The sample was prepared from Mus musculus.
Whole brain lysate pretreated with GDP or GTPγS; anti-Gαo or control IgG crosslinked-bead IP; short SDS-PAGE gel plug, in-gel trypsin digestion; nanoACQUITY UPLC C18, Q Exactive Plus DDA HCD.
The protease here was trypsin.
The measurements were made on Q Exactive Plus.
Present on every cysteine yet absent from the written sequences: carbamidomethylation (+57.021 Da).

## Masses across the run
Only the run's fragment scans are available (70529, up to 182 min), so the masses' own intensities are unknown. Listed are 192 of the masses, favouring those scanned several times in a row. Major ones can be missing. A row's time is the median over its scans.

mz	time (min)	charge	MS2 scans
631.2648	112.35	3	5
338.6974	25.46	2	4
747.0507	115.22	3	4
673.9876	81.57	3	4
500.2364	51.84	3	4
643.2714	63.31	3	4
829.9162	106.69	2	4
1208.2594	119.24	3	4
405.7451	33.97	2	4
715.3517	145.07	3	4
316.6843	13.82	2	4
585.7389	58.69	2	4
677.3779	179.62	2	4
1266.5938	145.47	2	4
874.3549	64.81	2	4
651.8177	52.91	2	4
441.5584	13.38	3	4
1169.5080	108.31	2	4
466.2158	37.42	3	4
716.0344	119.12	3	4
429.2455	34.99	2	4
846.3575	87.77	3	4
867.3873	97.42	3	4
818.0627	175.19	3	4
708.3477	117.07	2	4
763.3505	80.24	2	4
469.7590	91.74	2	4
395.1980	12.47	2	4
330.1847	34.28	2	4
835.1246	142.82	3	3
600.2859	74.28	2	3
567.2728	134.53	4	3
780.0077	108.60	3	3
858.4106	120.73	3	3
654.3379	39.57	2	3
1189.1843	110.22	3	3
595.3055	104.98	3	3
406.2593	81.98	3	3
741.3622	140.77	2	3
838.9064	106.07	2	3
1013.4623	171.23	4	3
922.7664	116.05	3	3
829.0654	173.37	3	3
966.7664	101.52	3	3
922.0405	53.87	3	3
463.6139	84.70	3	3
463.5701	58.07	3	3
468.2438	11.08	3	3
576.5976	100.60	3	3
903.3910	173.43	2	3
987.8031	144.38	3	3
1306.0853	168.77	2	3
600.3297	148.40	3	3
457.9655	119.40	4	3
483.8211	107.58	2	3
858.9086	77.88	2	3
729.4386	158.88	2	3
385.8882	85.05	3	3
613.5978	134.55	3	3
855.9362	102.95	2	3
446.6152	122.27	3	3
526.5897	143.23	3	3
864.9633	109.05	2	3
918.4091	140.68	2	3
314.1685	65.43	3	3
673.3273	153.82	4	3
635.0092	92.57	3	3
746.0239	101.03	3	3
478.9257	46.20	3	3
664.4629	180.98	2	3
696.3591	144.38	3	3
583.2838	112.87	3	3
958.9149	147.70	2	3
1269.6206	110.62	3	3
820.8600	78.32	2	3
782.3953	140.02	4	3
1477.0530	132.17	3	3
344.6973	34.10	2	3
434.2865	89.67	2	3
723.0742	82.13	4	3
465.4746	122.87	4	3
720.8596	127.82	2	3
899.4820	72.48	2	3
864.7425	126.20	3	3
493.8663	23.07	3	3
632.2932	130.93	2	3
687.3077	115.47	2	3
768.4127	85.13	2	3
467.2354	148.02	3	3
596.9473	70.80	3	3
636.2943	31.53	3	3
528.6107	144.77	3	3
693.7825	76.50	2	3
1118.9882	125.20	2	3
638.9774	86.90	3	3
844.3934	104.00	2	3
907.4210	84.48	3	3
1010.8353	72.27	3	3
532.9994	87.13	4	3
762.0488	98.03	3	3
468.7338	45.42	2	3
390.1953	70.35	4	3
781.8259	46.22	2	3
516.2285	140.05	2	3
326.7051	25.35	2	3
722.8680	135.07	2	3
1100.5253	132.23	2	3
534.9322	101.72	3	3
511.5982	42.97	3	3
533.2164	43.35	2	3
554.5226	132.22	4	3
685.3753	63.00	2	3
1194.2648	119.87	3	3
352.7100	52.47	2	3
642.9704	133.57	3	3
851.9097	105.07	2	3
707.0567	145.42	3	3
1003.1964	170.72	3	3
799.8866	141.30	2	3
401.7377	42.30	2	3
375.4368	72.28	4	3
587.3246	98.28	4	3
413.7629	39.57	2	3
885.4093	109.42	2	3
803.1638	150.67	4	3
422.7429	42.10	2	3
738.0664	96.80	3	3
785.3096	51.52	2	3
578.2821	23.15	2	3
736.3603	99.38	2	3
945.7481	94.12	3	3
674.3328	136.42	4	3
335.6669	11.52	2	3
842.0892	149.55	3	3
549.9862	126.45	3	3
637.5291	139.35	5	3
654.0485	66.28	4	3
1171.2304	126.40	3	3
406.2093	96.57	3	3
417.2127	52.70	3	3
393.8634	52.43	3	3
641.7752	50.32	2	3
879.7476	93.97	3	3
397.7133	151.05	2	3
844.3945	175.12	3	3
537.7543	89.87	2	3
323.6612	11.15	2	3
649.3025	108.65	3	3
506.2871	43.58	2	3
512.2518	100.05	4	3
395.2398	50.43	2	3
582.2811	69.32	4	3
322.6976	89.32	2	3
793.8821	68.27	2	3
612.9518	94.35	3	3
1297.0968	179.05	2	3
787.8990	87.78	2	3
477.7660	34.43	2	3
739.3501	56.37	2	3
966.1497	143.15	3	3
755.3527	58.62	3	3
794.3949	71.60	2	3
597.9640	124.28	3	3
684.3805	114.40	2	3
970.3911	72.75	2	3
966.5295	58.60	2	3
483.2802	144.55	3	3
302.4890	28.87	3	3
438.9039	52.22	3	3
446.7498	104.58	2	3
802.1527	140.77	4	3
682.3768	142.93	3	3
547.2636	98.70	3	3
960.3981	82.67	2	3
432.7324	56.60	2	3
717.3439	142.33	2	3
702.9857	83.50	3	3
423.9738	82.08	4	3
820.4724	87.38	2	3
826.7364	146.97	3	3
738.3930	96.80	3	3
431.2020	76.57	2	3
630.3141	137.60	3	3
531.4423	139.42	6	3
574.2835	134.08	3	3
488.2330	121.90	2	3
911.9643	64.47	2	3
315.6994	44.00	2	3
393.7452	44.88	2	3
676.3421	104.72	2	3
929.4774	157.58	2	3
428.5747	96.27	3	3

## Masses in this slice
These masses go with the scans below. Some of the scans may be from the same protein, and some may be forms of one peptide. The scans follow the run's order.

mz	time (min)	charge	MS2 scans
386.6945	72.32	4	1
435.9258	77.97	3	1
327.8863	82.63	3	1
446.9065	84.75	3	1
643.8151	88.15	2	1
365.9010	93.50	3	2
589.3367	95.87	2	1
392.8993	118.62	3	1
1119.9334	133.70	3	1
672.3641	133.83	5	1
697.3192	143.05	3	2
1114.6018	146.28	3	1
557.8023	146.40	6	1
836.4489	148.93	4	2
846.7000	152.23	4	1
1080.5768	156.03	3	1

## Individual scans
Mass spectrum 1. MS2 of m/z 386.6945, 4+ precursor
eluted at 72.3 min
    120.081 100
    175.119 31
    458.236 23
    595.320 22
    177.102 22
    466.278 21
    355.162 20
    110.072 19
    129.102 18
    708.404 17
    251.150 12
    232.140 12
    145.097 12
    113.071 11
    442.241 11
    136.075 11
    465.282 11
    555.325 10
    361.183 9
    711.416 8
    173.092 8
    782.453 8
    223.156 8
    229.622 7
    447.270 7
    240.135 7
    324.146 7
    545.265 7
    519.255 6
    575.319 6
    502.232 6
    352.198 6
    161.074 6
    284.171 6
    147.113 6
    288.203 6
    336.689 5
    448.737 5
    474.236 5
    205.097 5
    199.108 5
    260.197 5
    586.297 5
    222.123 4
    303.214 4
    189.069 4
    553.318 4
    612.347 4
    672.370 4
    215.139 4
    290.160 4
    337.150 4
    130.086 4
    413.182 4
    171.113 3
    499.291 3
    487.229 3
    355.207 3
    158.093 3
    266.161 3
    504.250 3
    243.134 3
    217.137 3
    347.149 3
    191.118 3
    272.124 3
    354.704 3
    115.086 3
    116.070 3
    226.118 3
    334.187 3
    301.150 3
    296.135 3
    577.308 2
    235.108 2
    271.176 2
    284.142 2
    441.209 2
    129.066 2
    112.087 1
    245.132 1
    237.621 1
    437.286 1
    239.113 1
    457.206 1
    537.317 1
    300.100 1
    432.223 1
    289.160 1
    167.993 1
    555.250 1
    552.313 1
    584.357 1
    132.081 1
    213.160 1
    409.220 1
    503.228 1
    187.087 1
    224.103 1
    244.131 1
Putative peptide: EKDFQGMLEYKR (confidence 99%)
Protein: Unconventional myosin-Va (Myo5a, Q99104)
Labelled peaks: imm(R-NH3) at 112.09; imm(F) at 120.08; imm(Y) at 136.08; y1-NH3 at 158.09; y1 at 175.12; b3^2 at 187.09; y4^3 at 199.11; b2-H2O at 240.14; y4-H2O^2 at 289.16; y2 at 303.21; y5^2 at 354.70; b3-H2O at 355.16; y7^2 at 448.74; y3 at 466.28; b4-H2O at 502.23; y8-NH3^2 at 504.25; int(KDFQ) at 519.26; y4-H2O at 577.31; y9^2 at 586.30; y4 at 595.32; y5 at 708.40

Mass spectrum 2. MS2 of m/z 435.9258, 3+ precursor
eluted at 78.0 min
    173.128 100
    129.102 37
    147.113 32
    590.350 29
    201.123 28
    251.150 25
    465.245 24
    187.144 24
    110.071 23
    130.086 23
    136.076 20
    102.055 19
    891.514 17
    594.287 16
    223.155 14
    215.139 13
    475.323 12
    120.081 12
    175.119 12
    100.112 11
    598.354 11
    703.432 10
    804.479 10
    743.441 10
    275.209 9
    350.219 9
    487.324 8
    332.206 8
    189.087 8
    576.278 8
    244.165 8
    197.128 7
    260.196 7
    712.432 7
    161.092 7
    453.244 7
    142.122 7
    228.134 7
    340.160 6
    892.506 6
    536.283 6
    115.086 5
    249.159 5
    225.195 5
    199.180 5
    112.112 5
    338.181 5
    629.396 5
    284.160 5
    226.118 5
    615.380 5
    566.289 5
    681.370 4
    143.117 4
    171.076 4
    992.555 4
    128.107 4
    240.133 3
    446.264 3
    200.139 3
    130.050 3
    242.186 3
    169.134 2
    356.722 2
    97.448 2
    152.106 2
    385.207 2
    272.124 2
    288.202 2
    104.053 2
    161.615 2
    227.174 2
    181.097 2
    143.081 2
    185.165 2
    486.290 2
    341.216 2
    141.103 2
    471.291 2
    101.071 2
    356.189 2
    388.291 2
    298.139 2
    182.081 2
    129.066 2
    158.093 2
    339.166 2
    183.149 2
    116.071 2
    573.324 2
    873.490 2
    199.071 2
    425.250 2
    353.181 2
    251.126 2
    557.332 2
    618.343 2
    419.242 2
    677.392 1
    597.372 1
Putative peptide: SLLTSTIN[Deamidated]SIKK (confidence 99%)
Protein: Unconventional myosin-Va (Myo5a, Q99104)
Labelled peaks: y1-H2O at 129.10; y1-NH3 at 130.09; y1 at 147.11; a2 at 173.13; b2 at 201.12; y2 at 275.21; y3 at 388.29; y8^2 at 446.26; y4 at 475.32; y5-NH3 at 573.32; y5 at 590.35; y6 at 703.43; y7 at 804.48; y8 at 891.51; y9 at 992.56

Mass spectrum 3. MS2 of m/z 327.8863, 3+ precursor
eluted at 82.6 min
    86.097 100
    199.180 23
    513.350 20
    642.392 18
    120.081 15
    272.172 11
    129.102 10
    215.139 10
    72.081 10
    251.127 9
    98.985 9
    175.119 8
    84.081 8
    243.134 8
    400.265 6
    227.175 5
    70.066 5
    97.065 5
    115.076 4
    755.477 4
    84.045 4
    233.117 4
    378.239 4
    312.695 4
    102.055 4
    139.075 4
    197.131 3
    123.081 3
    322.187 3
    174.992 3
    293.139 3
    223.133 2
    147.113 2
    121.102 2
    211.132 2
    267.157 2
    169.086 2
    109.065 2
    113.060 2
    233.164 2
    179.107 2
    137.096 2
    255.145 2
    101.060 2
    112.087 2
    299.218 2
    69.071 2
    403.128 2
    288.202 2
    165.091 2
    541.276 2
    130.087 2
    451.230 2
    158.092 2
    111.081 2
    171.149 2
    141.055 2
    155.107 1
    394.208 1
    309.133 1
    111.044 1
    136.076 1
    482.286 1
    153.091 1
Putative peptide: LILELKPR (confidence 99%)
Protein: Unconventional myosin-Va (Myo5a, Q99104)
Labelled peaks: imm(P) at 70.07; imm(E-H2O) at 84.05; imm(K-NH3) at 84.08; imm(L/I) at 86.10; imm(E) at 102.06; imm(R-NH3) at 112.09; y1-NH3 at 158.09; y1 at 175.12; a2 at 199.18; int(LE-CO) at 215.14; b2 at 227.18; int(LE) at 243.13; y2-NH3 at 255.15; y2 at 272.17; y5-H2O^2 at 312.70; y6^2 at 378.24; y3 at 400.27; y4 at 513.35; y5 at 642.39; y6 at 755.48

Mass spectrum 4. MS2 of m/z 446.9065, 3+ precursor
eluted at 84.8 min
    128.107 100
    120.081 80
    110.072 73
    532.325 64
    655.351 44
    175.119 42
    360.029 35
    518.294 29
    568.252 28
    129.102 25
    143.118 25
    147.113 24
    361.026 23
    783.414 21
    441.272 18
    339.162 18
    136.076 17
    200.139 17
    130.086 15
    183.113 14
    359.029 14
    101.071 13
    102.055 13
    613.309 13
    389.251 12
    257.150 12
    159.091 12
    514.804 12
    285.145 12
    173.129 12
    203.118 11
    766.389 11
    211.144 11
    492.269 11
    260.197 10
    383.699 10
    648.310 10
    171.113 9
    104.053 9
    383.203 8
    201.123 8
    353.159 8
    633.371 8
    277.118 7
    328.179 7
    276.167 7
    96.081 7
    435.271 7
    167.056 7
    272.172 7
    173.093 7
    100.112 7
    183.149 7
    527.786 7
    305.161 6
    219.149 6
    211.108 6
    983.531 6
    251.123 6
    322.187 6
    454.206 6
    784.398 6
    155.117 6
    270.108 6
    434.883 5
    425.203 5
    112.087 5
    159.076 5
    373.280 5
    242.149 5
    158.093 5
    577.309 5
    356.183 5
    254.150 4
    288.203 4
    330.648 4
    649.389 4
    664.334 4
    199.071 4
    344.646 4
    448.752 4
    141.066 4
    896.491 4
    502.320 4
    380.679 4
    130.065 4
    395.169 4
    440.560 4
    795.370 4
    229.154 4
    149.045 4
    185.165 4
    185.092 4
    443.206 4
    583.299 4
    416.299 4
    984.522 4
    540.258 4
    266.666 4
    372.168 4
Putative peptide: [Acetyl]-IEASLQHEITR (confidence 70%)
Protein: Unconventional myosin-Va (Myo5a, Q99104), if the peptide is right
Labelled peaks: imm(Q) at 101.07; imm(E) at 102.06; imm(H) at 110.07; imm(R-NH3) at 112.09; a1 at 128.11; y1-NH3 at 158.09; y1 at 175.12; a2 at 257.15; y2 at 276.17; b2 at 285.15; y5^2 at 328.18; b3 at 356.18; y6-H2O^2 at 383.20; y6-NH3^2 at 383.70; y3 at 389.25; int(QHE) at 395.17; b4-H2O at 425.20; b4 at 443.21; y7^2 at 448.75; y8^2 at 492.27; y4 at 518.29; y9^2 at 527.79; y10-H2O^2 at 583.30; y5 at 655.35; y6-NH3 at 766.39; y6 at 783.41; y7 at 896.49; y8 at 983.53

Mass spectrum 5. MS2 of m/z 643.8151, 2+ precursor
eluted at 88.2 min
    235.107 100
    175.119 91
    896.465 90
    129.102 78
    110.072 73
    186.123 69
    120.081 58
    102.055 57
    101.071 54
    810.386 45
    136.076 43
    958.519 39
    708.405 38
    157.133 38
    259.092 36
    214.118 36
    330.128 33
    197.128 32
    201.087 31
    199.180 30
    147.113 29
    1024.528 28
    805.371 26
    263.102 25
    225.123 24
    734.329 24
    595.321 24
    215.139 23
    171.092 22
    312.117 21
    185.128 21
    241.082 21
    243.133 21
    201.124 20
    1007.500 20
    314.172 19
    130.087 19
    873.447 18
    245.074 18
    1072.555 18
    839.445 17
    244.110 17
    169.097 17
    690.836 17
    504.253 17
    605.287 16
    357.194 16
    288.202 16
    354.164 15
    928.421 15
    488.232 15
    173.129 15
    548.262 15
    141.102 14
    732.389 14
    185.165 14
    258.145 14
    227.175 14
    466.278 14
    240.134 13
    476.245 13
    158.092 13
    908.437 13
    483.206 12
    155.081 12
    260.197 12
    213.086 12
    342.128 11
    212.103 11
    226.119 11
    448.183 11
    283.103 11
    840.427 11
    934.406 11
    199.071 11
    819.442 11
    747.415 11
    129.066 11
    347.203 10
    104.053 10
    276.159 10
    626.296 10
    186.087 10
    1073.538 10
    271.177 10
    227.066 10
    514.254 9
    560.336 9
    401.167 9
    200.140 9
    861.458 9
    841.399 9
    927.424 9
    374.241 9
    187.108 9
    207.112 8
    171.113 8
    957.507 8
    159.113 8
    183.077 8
Relative to scan 1, this peptide measures about 257.13 Da lighter. Shared peaks include that scan's y1, y3, y4 and y5.
Putative peptide: DFQGMLEYKR (confidence 99%)
Protein: Unconventional myosin-Va (Myo5a, Q99104)
Labelled peaks: imm(Q) at 101.07; imm(E) at 102.06; imm(M) at 104.05; imm(F) at 120.08; imm(Y) at 136.08; y1-NH3 at 158.09; y1 at 175.12; a2 at 235.11; b2 at 263.10; b4 at 448.18; y3 at 466.28; y8-NH3^2 at 504.25; y4 at 595.32; y5 at 708.41; y6 at 839.45; y7 at 896.47; y8-NH3 at 1007.50; y8 at 1024.53

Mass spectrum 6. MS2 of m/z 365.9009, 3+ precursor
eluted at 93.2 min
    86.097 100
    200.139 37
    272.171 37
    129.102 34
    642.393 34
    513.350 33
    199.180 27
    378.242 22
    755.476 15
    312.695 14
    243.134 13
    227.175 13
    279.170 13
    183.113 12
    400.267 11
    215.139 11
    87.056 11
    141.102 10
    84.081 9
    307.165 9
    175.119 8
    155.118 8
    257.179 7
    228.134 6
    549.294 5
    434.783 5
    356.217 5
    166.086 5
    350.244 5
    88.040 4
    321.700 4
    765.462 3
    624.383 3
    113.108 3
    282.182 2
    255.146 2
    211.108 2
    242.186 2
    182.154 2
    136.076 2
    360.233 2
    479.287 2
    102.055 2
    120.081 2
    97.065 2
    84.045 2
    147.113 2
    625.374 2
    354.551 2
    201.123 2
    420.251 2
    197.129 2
Compared with scan 3, the neutral mass is about 114.04 Da heavier. The peaks in common include that scan's y1, y2, y3, y4, y5, y6 and y6^2.
Putative peptide: NLILELKPR (confidence 99%)
Protein: Unconventional myosin-Va (Myo5a, Q99104)
Labelled peaks: imm(E-H2O) at 84.05; imm(K-NH3) at 84.08; imm(L/I) at 86.10; a1 at 87.06; imm(E) at 102.06; y1 at 175.12; int(LI-CO) at 199.18; a2 at 200.14; b2-NH3 at 211.11; int(LE-CO) at 215.14; int(LI) at 227.18; b2 at 228.13; int(LK) at 242.19; int(LE) at 243.13; y2-NH3 at 255.15; y4^2 at 257.18; y2 at 272.17; y5-H2O^2 at 312.70; y5^2 at 321.70; int(ILE) at 356.22; y6^2 at 378.24; y3 at 400.27; y7^2 at 434.78; y4 at 513.35; y5-H2O at 624.38; y5 at 642.39; y6 at 755.48

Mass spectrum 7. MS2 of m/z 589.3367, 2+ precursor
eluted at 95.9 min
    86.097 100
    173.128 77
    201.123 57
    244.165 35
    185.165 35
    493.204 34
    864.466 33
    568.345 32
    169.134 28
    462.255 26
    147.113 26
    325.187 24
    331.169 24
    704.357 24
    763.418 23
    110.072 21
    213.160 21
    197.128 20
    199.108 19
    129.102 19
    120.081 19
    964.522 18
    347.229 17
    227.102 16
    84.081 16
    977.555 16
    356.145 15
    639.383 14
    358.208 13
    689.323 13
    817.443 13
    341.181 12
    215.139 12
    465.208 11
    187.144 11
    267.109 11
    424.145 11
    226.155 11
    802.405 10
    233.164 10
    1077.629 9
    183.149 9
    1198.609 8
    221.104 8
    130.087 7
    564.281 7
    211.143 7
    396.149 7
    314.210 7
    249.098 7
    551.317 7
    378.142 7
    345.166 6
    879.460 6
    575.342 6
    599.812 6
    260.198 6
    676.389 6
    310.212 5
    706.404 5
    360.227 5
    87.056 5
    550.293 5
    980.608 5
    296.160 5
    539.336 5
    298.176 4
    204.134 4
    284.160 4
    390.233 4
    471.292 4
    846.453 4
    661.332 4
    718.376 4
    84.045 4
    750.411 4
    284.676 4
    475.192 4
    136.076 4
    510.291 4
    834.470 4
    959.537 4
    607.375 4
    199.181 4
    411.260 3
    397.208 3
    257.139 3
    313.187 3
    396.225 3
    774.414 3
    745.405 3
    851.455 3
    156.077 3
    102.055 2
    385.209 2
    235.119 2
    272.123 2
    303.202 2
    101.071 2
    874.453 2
Relative to scan 2, the neutral mass is about 128.10 Da lighter. Shared peaks include that scan's b2 and y1. Shifted by that mass: scan 2's y3 to 260.20 (y2 here), y4 to 347.23 (y3 here), y5 to 462.26 (y4 here), y6 to 575.34 (y5 here), y7 to 676.39 (y6 here).
Putative peptide: SLLTSTIN[Deamidated]SIK (confidence 99%)
Protein: Unconventional myosin-Va (Myo5a, Q99104)
Labelled peaks: imm(K-NH3) at 84.08; imm(L/I) at 86.10; y1-H2O at 129.10; y1-NH3 at 130.09; y1 at 147.11; a2 at 173.13; b2 at 201.12; y2 at 260.20; b3 at 314.21; y3 at 347.23; y4 at 462.26; y5 at 575.34; y6 at 676.39; y7-H2O at 745.41; y7 at 763.42; y8-H2O at 846.45; y8 at 864.47; y9-H2O at 959.54; y9 at 977.56

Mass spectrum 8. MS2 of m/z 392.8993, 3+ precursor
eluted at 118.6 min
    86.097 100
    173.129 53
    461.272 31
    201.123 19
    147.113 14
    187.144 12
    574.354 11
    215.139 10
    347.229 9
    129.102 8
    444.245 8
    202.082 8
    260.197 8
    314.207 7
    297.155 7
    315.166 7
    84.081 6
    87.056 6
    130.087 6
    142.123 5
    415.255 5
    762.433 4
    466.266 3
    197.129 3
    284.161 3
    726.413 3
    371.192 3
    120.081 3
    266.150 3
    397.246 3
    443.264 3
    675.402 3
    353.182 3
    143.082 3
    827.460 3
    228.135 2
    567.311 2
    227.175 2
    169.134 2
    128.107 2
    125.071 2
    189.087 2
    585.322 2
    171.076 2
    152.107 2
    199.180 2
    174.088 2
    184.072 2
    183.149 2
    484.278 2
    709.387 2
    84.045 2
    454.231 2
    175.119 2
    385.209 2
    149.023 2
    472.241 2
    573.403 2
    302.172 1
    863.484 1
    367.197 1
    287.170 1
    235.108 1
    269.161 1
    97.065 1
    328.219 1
Compared with scan 7, the neutral mass is about 0.98 Da lighter. Shared peaks include that scan's b2, b3, y1, y2 and y3. Moved by the same mass: that scan's y4 to 461.27, y5 to 574.35, y6 to 675.40, y7 to 762.43, y8 to 863.48.
Putative peptide: SLLTSTINSIK (confidence 99%)
Protein: Unconventional myosin-Va (Myo5a, Q99104)
Labelled peaks: imm(K-NH3) at 84.08; imm(L/I) at 86.10; imm(N) at 87.06; y1-H2O at 129.10; y1-NH3 at 130.09; y1 at 147.11; int(TS-H2O) at 171.08; a2 at 173.13; int(NS-CO) at 174.09; int(NS-H2O) at 184.07; int(LT-CO) at 187.14; int(TS) at 189.09; int(LT-H2O) at 197.13; int(LL-CO) at 199.18; b2 at 201.12; int(NS) at 202.08; int(LT) at 215.14; int(LL) at 227.18; int(IN) at 228.14; y2 at 260.20; int(LTS-H2O) at 284.16; int(INS-H2O) at 297.16; int(LTS) at 302.17; b3 at 314.21; int(INS) at 315.17; y3 at 347.23; b4-H2O at 397.25; b4 at 415.26; y4-H2O at 443.26; y4-NH3 at 444.25; y4 at 461.27; b5-H2O at 484.28; y5 at 574.35; b6-H2O at 585.32; y6 at 675.40; y7 at 762.43; y8 at 863.48

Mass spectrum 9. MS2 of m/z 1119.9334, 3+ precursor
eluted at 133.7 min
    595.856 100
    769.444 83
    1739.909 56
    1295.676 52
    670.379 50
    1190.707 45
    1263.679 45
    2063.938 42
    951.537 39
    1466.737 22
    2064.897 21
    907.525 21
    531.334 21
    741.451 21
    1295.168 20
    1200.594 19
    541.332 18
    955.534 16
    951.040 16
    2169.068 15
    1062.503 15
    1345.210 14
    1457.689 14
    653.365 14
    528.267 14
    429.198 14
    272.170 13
Putative peptide: KIGELEVGQM[Oxidation]ENISPGQIIDEPIRPVNIPR (confidence 90%)
Protein: Unconventional myosin-Va (Myo5a, Q99104)
Labelled peaks: y2 at 272.17; int(GELE) at 429.20; y9^2 at 531.33; b5 at 541.33; y10^2 at 595.86; y11^2 at 653.37; b6 at 670.38; a7 at 741.45; b7 at 769.44; y16^2 at 907.53; y17^2 at 951.04; y10 at 1190.71; y23^2 at 1295.17; y23^2+i at 1295.68

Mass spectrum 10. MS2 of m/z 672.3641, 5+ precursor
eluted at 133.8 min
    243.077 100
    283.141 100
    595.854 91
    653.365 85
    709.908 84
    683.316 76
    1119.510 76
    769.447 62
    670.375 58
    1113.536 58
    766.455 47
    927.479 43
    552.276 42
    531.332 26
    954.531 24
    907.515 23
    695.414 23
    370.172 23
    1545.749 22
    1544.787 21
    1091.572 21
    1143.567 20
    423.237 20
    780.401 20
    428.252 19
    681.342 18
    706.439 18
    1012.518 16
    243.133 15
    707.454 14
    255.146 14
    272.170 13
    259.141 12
The same neutral mass as scan 9, in a different charge state and at about the same time. The peaks in common include scan 9's b6, b7, y2, y9^2, y10^2, y11^2 and y16^2.
Putative peptide: KIGELEVGQM[Oxidation]ENISPGQIIDEPIRPVNIPR (confidence 90%)
Protein: Unconventional myosin-Va (Myo5a, Q99104)
Labelled peaks: int(EL) at 243.13; y2-NH3 at 255.15; y2 at 272.17; int(PGQ) at 283.14; int(SPGQ) at 370.17; b4 at 428.25; y9^2 at 531.33; y10^2 at 595.85; y11^2 at 653.37; b6 at 670.38; y6 at 695.41; y12^2 at 709.91; y13^2 at 766.46; b7 at 769.45; y16^2 at 907.52; b9 at 954.53; b14 at 1544.79

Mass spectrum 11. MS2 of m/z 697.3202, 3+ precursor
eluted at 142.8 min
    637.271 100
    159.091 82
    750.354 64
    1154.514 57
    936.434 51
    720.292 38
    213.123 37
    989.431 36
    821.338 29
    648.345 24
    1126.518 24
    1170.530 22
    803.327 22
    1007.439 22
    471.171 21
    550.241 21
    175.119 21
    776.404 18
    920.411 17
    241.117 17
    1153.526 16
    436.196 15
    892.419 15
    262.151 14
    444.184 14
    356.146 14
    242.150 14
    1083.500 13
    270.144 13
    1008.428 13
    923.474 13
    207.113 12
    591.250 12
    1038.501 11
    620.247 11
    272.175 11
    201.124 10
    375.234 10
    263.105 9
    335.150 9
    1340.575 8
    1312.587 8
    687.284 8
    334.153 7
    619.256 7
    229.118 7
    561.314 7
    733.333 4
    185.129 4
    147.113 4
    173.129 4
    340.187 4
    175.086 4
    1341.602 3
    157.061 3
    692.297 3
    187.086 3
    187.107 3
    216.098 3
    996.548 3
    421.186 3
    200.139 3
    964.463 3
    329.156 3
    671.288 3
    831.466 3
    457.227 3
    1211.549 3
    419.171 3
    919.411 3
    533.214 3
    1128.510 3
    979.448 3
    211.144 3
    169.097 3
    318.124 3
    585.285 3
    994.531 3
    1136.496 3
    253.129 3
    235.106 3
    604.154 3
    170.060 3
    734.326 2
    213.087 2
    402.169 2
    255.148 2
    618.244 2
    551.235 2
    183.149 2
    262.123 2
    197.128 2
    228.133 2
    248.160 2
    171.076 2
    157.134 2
Putative peptide: RGDDFETVSFWLSNTCR (confidence 99%)
Protein: Unconventional myosin-Va (Myo5a, Q99104)
Labelled peaks: imm(W) at 159.09; int(VS-H2O) at 169.10; int(TV-CO) at 173.13; y1 at 175.12; int(VS) at 187.11; int(TV) at 201.12; int(SF-CO) at 207.11; int(NT) at 216.10; int(SF) at 235.11; y2-NH3 at 318.12; b3 at 329.16; int(FW) at 334.15; y2 at 335.15; b7-H2O^2 at 402.17; y3-NH3 at 419.17; int(SFW) at 421.19; y3 at 436.20; b4 at 444.18; y4-NH3 at 533.21; y4 at 550.24; b5 at 591.25; y5-H2O at 619.26; y5-NH3 at 620.25; y5 at 637.27; a6 at 692.30; b6 at 720.29; y6-NH3 at 733.33; y6 at 750.35; b7-H2O at 803.33; b7 at 821.34; a8 at 892.42; y7-NH3 at 919.41; b8 at 920.41; y7 at 936.43; a9 at 979.45; b9-H2O at 989.43; b9 at 1007.44; y8 at 1083.50; a10 at 1126.52; b10-H2O at 1136.50; b10 at 1154.51; y9 at 1170.53; a11 at 1312.59; b11 at 1340.58

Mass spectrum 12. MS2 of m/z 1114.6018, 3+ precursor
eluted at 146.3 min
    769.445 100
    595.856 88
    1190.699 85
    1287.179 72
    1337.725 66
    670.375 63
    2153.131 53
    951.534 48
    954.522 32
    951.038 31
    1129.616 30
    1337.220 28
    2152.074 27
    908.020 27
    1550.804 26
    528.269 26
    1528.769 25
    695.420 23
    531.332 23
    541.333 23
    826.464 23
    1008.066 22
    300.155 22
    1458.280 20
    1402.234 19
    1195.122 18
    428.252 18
Compared with scan 9, the neutral mass is about 15.99 Da lighter. Recurring here: that scan's b5, b6, b7, y9^2, y10, y10^2 and y17^2. Shifted by that mass, divided by the ion's charge: that scan's y23^2 to 1287.18.
Putative peptide: KIGELEVGQMENISPGQIIDEPIRPVNIPR (confidence 90%)
Protein: Unconventional myosin-Va (Myo5a, Q99104)
Labelled peaks: int(IGE) at 300.16; b4 at 428.25; y9^2 at 531.33; b5 at 541.33; y10^2 at 595.86; b6 at 670.38; y6 at 695.42; b7 at 769.45; b8 at 826.46; y17^2 at 951.04; y17^2+i at 951.53; b9 at 954.52; y10 at 1190.70; y23^2 at 1287.18; b14 at 1528.77; y28^2 at 1550.80; b20 at 2152.07

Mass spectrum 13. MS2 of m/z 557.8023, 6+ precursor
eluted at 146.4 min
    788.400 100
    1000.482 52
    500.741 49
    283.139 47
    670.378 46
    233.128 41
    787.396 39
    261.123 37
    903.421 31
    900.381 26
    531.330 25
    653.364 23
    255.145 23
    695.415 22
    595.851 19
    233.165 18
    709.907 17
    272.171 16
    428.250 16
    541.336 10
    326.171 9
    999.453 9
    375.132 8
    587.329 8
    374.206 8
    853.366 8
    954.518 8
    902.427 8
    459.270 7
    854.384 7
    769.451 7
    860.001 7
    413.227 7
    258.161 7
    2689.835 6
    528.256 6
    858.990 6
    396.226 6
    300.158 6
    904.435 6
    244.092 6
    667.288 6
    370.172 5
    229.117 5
Same neutral mass as scan 12, at another charge and at about the same time. Recurring here: scan 12's b4, b5, b6, b7, b9, y6, y9^2 and y10^2.
Putative peptide: KIGELEVGQMENISPGQIIDEPIRPVNIPR (confidence 90%)
Protein: Unconventional myosin-Va (Myo5a, Q99104)
Labelled peaks: y2-NH3 at 255.15; y2 at 272.17; int(PGQ) at 283.14; int(SPGQ) at 370.17; int(MEN) at 375.13; int(PGQI) at 396.23; b4 at 428.25; y9^2 at 531.33; b5 at 541.34; y10^2 at 595.85; y11^2 at 653.36; b6 at 670.38; y6 at 695.42; y12^2 at 709.91; b7 at 769.45; y15^2 at 858.99; b9 at 954.52

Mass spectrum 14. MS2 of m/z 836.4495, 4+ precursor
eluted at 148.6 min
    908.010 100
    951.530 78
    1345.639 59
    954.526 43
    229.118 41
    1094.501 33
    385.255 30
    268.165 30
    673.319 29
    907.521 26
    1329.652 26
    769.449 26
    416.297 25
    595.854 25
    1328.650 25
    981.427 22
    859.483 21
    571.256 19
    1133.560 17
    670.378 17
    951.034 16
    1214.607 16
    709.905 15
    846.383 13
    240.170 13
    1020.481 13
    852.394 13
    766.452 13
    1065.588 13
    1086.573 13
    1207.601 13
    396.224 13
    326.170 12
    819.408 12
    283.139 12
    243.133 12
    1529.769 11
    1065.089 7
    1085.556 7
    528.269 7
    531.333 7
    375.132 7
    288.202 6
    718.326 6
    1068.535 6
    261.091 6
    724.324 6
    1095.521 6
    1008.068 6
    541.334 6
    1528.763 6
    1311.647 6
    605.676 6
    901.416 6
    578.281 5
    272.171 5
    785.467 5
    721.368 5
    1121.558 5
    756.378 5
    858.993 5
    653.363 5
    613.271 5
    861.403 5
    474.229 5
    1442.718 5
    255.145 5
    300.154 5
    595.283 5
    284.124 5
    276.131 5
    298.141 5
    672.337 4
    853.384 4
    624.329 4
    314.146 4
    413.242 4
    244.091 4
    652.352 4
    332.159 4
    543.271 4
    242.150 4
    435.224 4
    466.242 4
Compared with scan 12, this peptide measures about 0.99 Da heavier. The peaks in common include that scan's b5, b6, b7, b9, b14, y9^2 and y10^2. Shifted by that mass, divided by the ion's charge: scan 12's y17^2 to 951.53.
Putative peptide: KIGELEVGQMENISPGQ[Deamidated]IIDEPIRPVNIPR (confidence 95%)
Protein: Unconventional myosin-Va (Myo5a, Q99104)
Labelled peaks: int(EV) at 229.12; int(EL) at 243.13; int(EN) at 244.09; y2-NH3 at 255.15; int(ME) at 261.09; y2 at 272.17; int(PGQ[Deamidated]) at 284.12; int(IGE) at 300.15; int(MEN) at 375.13; y3 at 385.26; int(IGEL) at 413.24; y9^2 at 531.33; b5 at 541.33; y10^2 at 595.85; y16^3 at 605.68; y11^2 at 653.36; b6 at 670.38; y12^2 at 709.91; b13^2 at 721.37; b14-NH3^2 at 756.38; y13^2 at 766.45; b7 at 769.45; y15^2 at 859.48; y16^2 at 908.01; y17^2 at 951.53; b9 at 954.53; y18^2 at 1008.07; y19^2 at 1065.09; y19^2+i at 1065.59; b10-NH3 at 1068.54; b10 at 1085.56; b11 at 1214.61; b12 at 1328.65; b12+i at 1329.65; b14 at 1528.76

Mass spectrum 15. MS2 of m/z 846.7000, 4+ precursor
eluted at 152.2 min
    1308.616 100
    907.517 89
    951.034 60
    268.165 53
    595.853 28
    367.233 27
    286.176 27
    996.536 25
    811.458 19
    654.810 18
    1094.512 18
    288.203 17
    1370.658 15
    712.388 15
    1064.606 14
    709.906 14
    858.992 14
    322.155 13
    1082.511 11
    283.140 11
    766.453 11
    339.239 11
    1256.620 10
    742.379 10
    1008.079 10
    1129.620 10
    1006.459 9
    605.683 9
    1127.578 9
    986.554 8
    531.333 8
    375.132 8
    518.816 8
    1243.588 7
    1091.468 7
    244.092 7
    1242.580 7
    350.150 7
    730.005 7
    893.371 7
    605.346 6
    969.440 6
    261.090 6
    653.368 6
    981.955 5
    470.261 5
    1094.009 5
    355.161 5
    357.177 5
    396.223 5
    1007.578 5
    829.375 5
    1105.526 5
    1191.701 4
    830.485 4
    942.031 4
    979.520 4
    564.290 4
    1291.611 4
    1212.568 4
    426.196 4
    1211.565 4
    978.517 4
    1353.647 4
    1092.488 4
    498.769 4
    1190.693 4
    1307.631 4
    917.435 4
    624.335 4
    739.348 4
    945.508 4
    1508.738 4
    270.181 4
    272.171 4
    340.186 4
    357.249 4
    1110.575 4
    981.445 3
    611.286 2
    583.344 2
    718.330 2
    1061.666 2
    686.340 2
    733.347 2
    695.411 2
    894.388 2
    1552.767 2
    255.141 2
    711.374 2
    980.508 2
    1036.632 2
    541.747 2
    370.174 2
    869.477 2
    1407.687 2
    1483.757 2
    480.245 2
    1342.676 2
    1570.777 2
Putative peptide: [Acetyl]-KIGELEVGQMENISPGQIIDEPIRPVNIPR (confidence 35%)
Protein: Unconventional myosin-Va (Myo5a, Q99104), if the peptide is right
Labelled peaks: int(EN) at 244.09; y2-NH3 at 255.14; int(ME) at 261.09; y2 at 272.17; int(PGQ) at 283.14; int(EPI) at 340.19; int(ENI) at 357.18; int(SPGQ) at 370.17; int(MEN) at 375.13; int(PGQI) at 396.22; b4 at 470.26; b9^2 at 498.77; y9^2 at 531.33; b10^2 at 564.29; b5 at 583.34; y10^2 at 595.85; y16^3 at 605.35; y16^3+i at 605.68; int(PGQIID) at 624.34; y11^2 at 653.37; y6 at 695.41; y12^2 at 709.91; b6 at 712.39; b13^2 at 742.38; y13^2 at 766.45; b7 at 811.46; y14^2 at 830.49; y15^2 at 858.99; y16^2 at 907.52; y17-H2O^2 at 942.03; y17^2 at 951.03; b9-H2O at 978.52; b9-NH3 at 979.52; b9 at 996.54; y18^2 at 1007.58; y18^2+i at 1008.08; y9 at 1061.67; y19^2 at 1064.61; b10 at 1127.58; y10 at 1190.69; y10+i at 1191.70; b11 at 1256.62; a12 at 1342.68; b12-NH3 at 1353.65; b12 at 1370.66; b13 at 1483.76; b14-H2O at 1552.77; b14 at 1570.78

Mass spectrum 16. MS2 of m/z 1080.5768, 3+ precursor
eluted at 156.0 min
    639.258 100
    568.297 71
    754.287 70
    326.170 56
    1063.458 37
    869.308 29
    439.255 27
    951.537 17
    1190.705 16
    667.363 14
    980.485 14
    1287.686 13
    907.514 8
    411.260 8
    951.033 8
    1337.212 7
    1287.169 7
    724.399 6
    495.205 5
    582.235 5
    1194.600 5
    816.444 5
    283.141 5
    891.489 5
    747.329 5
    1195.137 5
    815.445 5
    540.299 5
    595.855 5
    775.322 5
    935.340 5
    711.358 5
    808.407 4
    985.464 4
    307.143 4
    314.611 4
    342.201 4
Putative peptide: [Delta:H(2)C(2)]-IGELEVGQMENISPGQIIDEPIRPVNIPR (confidence 40%)
Protein: Unconventional myosin-Va (Myo5a, Q99104), if the peptide is right
Labelled peaks: int(PGQ) at 283.14; b3 at 326.17; int(LEV) at 342.20; a4 at 411.26; b4 at 439.26; a5 at 540.30; b5 at 568.30; y10^2 at 595.86; b6 at 667.36; b7 at 724.40; y16^2 at 907.51; y17^2 at 951.03; y17^2+i at 951.54; y10 at 1190.71; y23^2 at 1287.17

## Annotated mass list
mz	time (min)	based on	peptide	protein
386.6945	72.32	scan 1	EKDFQGMLEYKR	Myo5a
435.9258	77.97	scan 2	SLLTSTIN[Deamidated]SIKK	Myo5a
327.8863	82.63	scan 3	LILELKPR	Myo5a
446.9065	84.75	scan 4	[Acetyl]-IEASLQHEITR (uncertain)	Myo5a, if the peptide is right
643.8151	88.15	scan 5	DFQGMLEYKR	Myo5a
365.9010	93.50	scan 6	NLILELKPR	Myo5a
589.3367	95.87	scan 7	SLLTSTIN[Deamidated]SIK	Myo5a
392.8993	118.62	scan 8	SLLTSTINSIK	Myo5a
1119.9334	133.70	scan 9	KIGELEVGQM[Oxidation]ENISPGQIIDEPIRPVNIPR	Myo5a
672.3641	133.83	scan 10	KIGELEVGQM[Oxidation]ENISPGQIIDEPIRPVNIPR	Myo5a
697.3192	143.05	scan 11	RGDDFETVSFWLSNTCR	Myo5a
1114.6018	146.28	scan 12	KIGELEVGQMENISPGQIIDEPIRPVNIPR	Myo5a
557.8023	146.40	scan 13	KIGELEVGQMENISPGQIIDEPIRPVNIPR	Myo5a
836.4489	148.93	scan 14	KIGELEVGQMENISPGQ[Deamidated]IIDEPIRPVNIPR	Myo5a
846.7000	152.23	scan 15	[Acetyl]-KIGELEVGQMENISPGQIIDEPIRPVNIPR (only a guess)	Myo5a, if the peptide is right
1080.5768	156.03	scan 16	[Delta:H(2)C(2)]-IGELEVGQMENISPGQIIDEPIRPVNIPR (only a guess)	Myo5a, if the peptide is right

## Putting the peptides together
- Scans 1, 2, 3, 5, 6, 7, 8, 9, 10, 11, 12, 13 and 14: 8 peptides of Unconventional myosin-Va (Myo5a, Q99104). These scans cover residues 1437-1466, 1468-1479, 1488-1496, 1529-1540 and 1545-1561 of its 1853 residues. Scans 4, 15 and 16 may belong here too.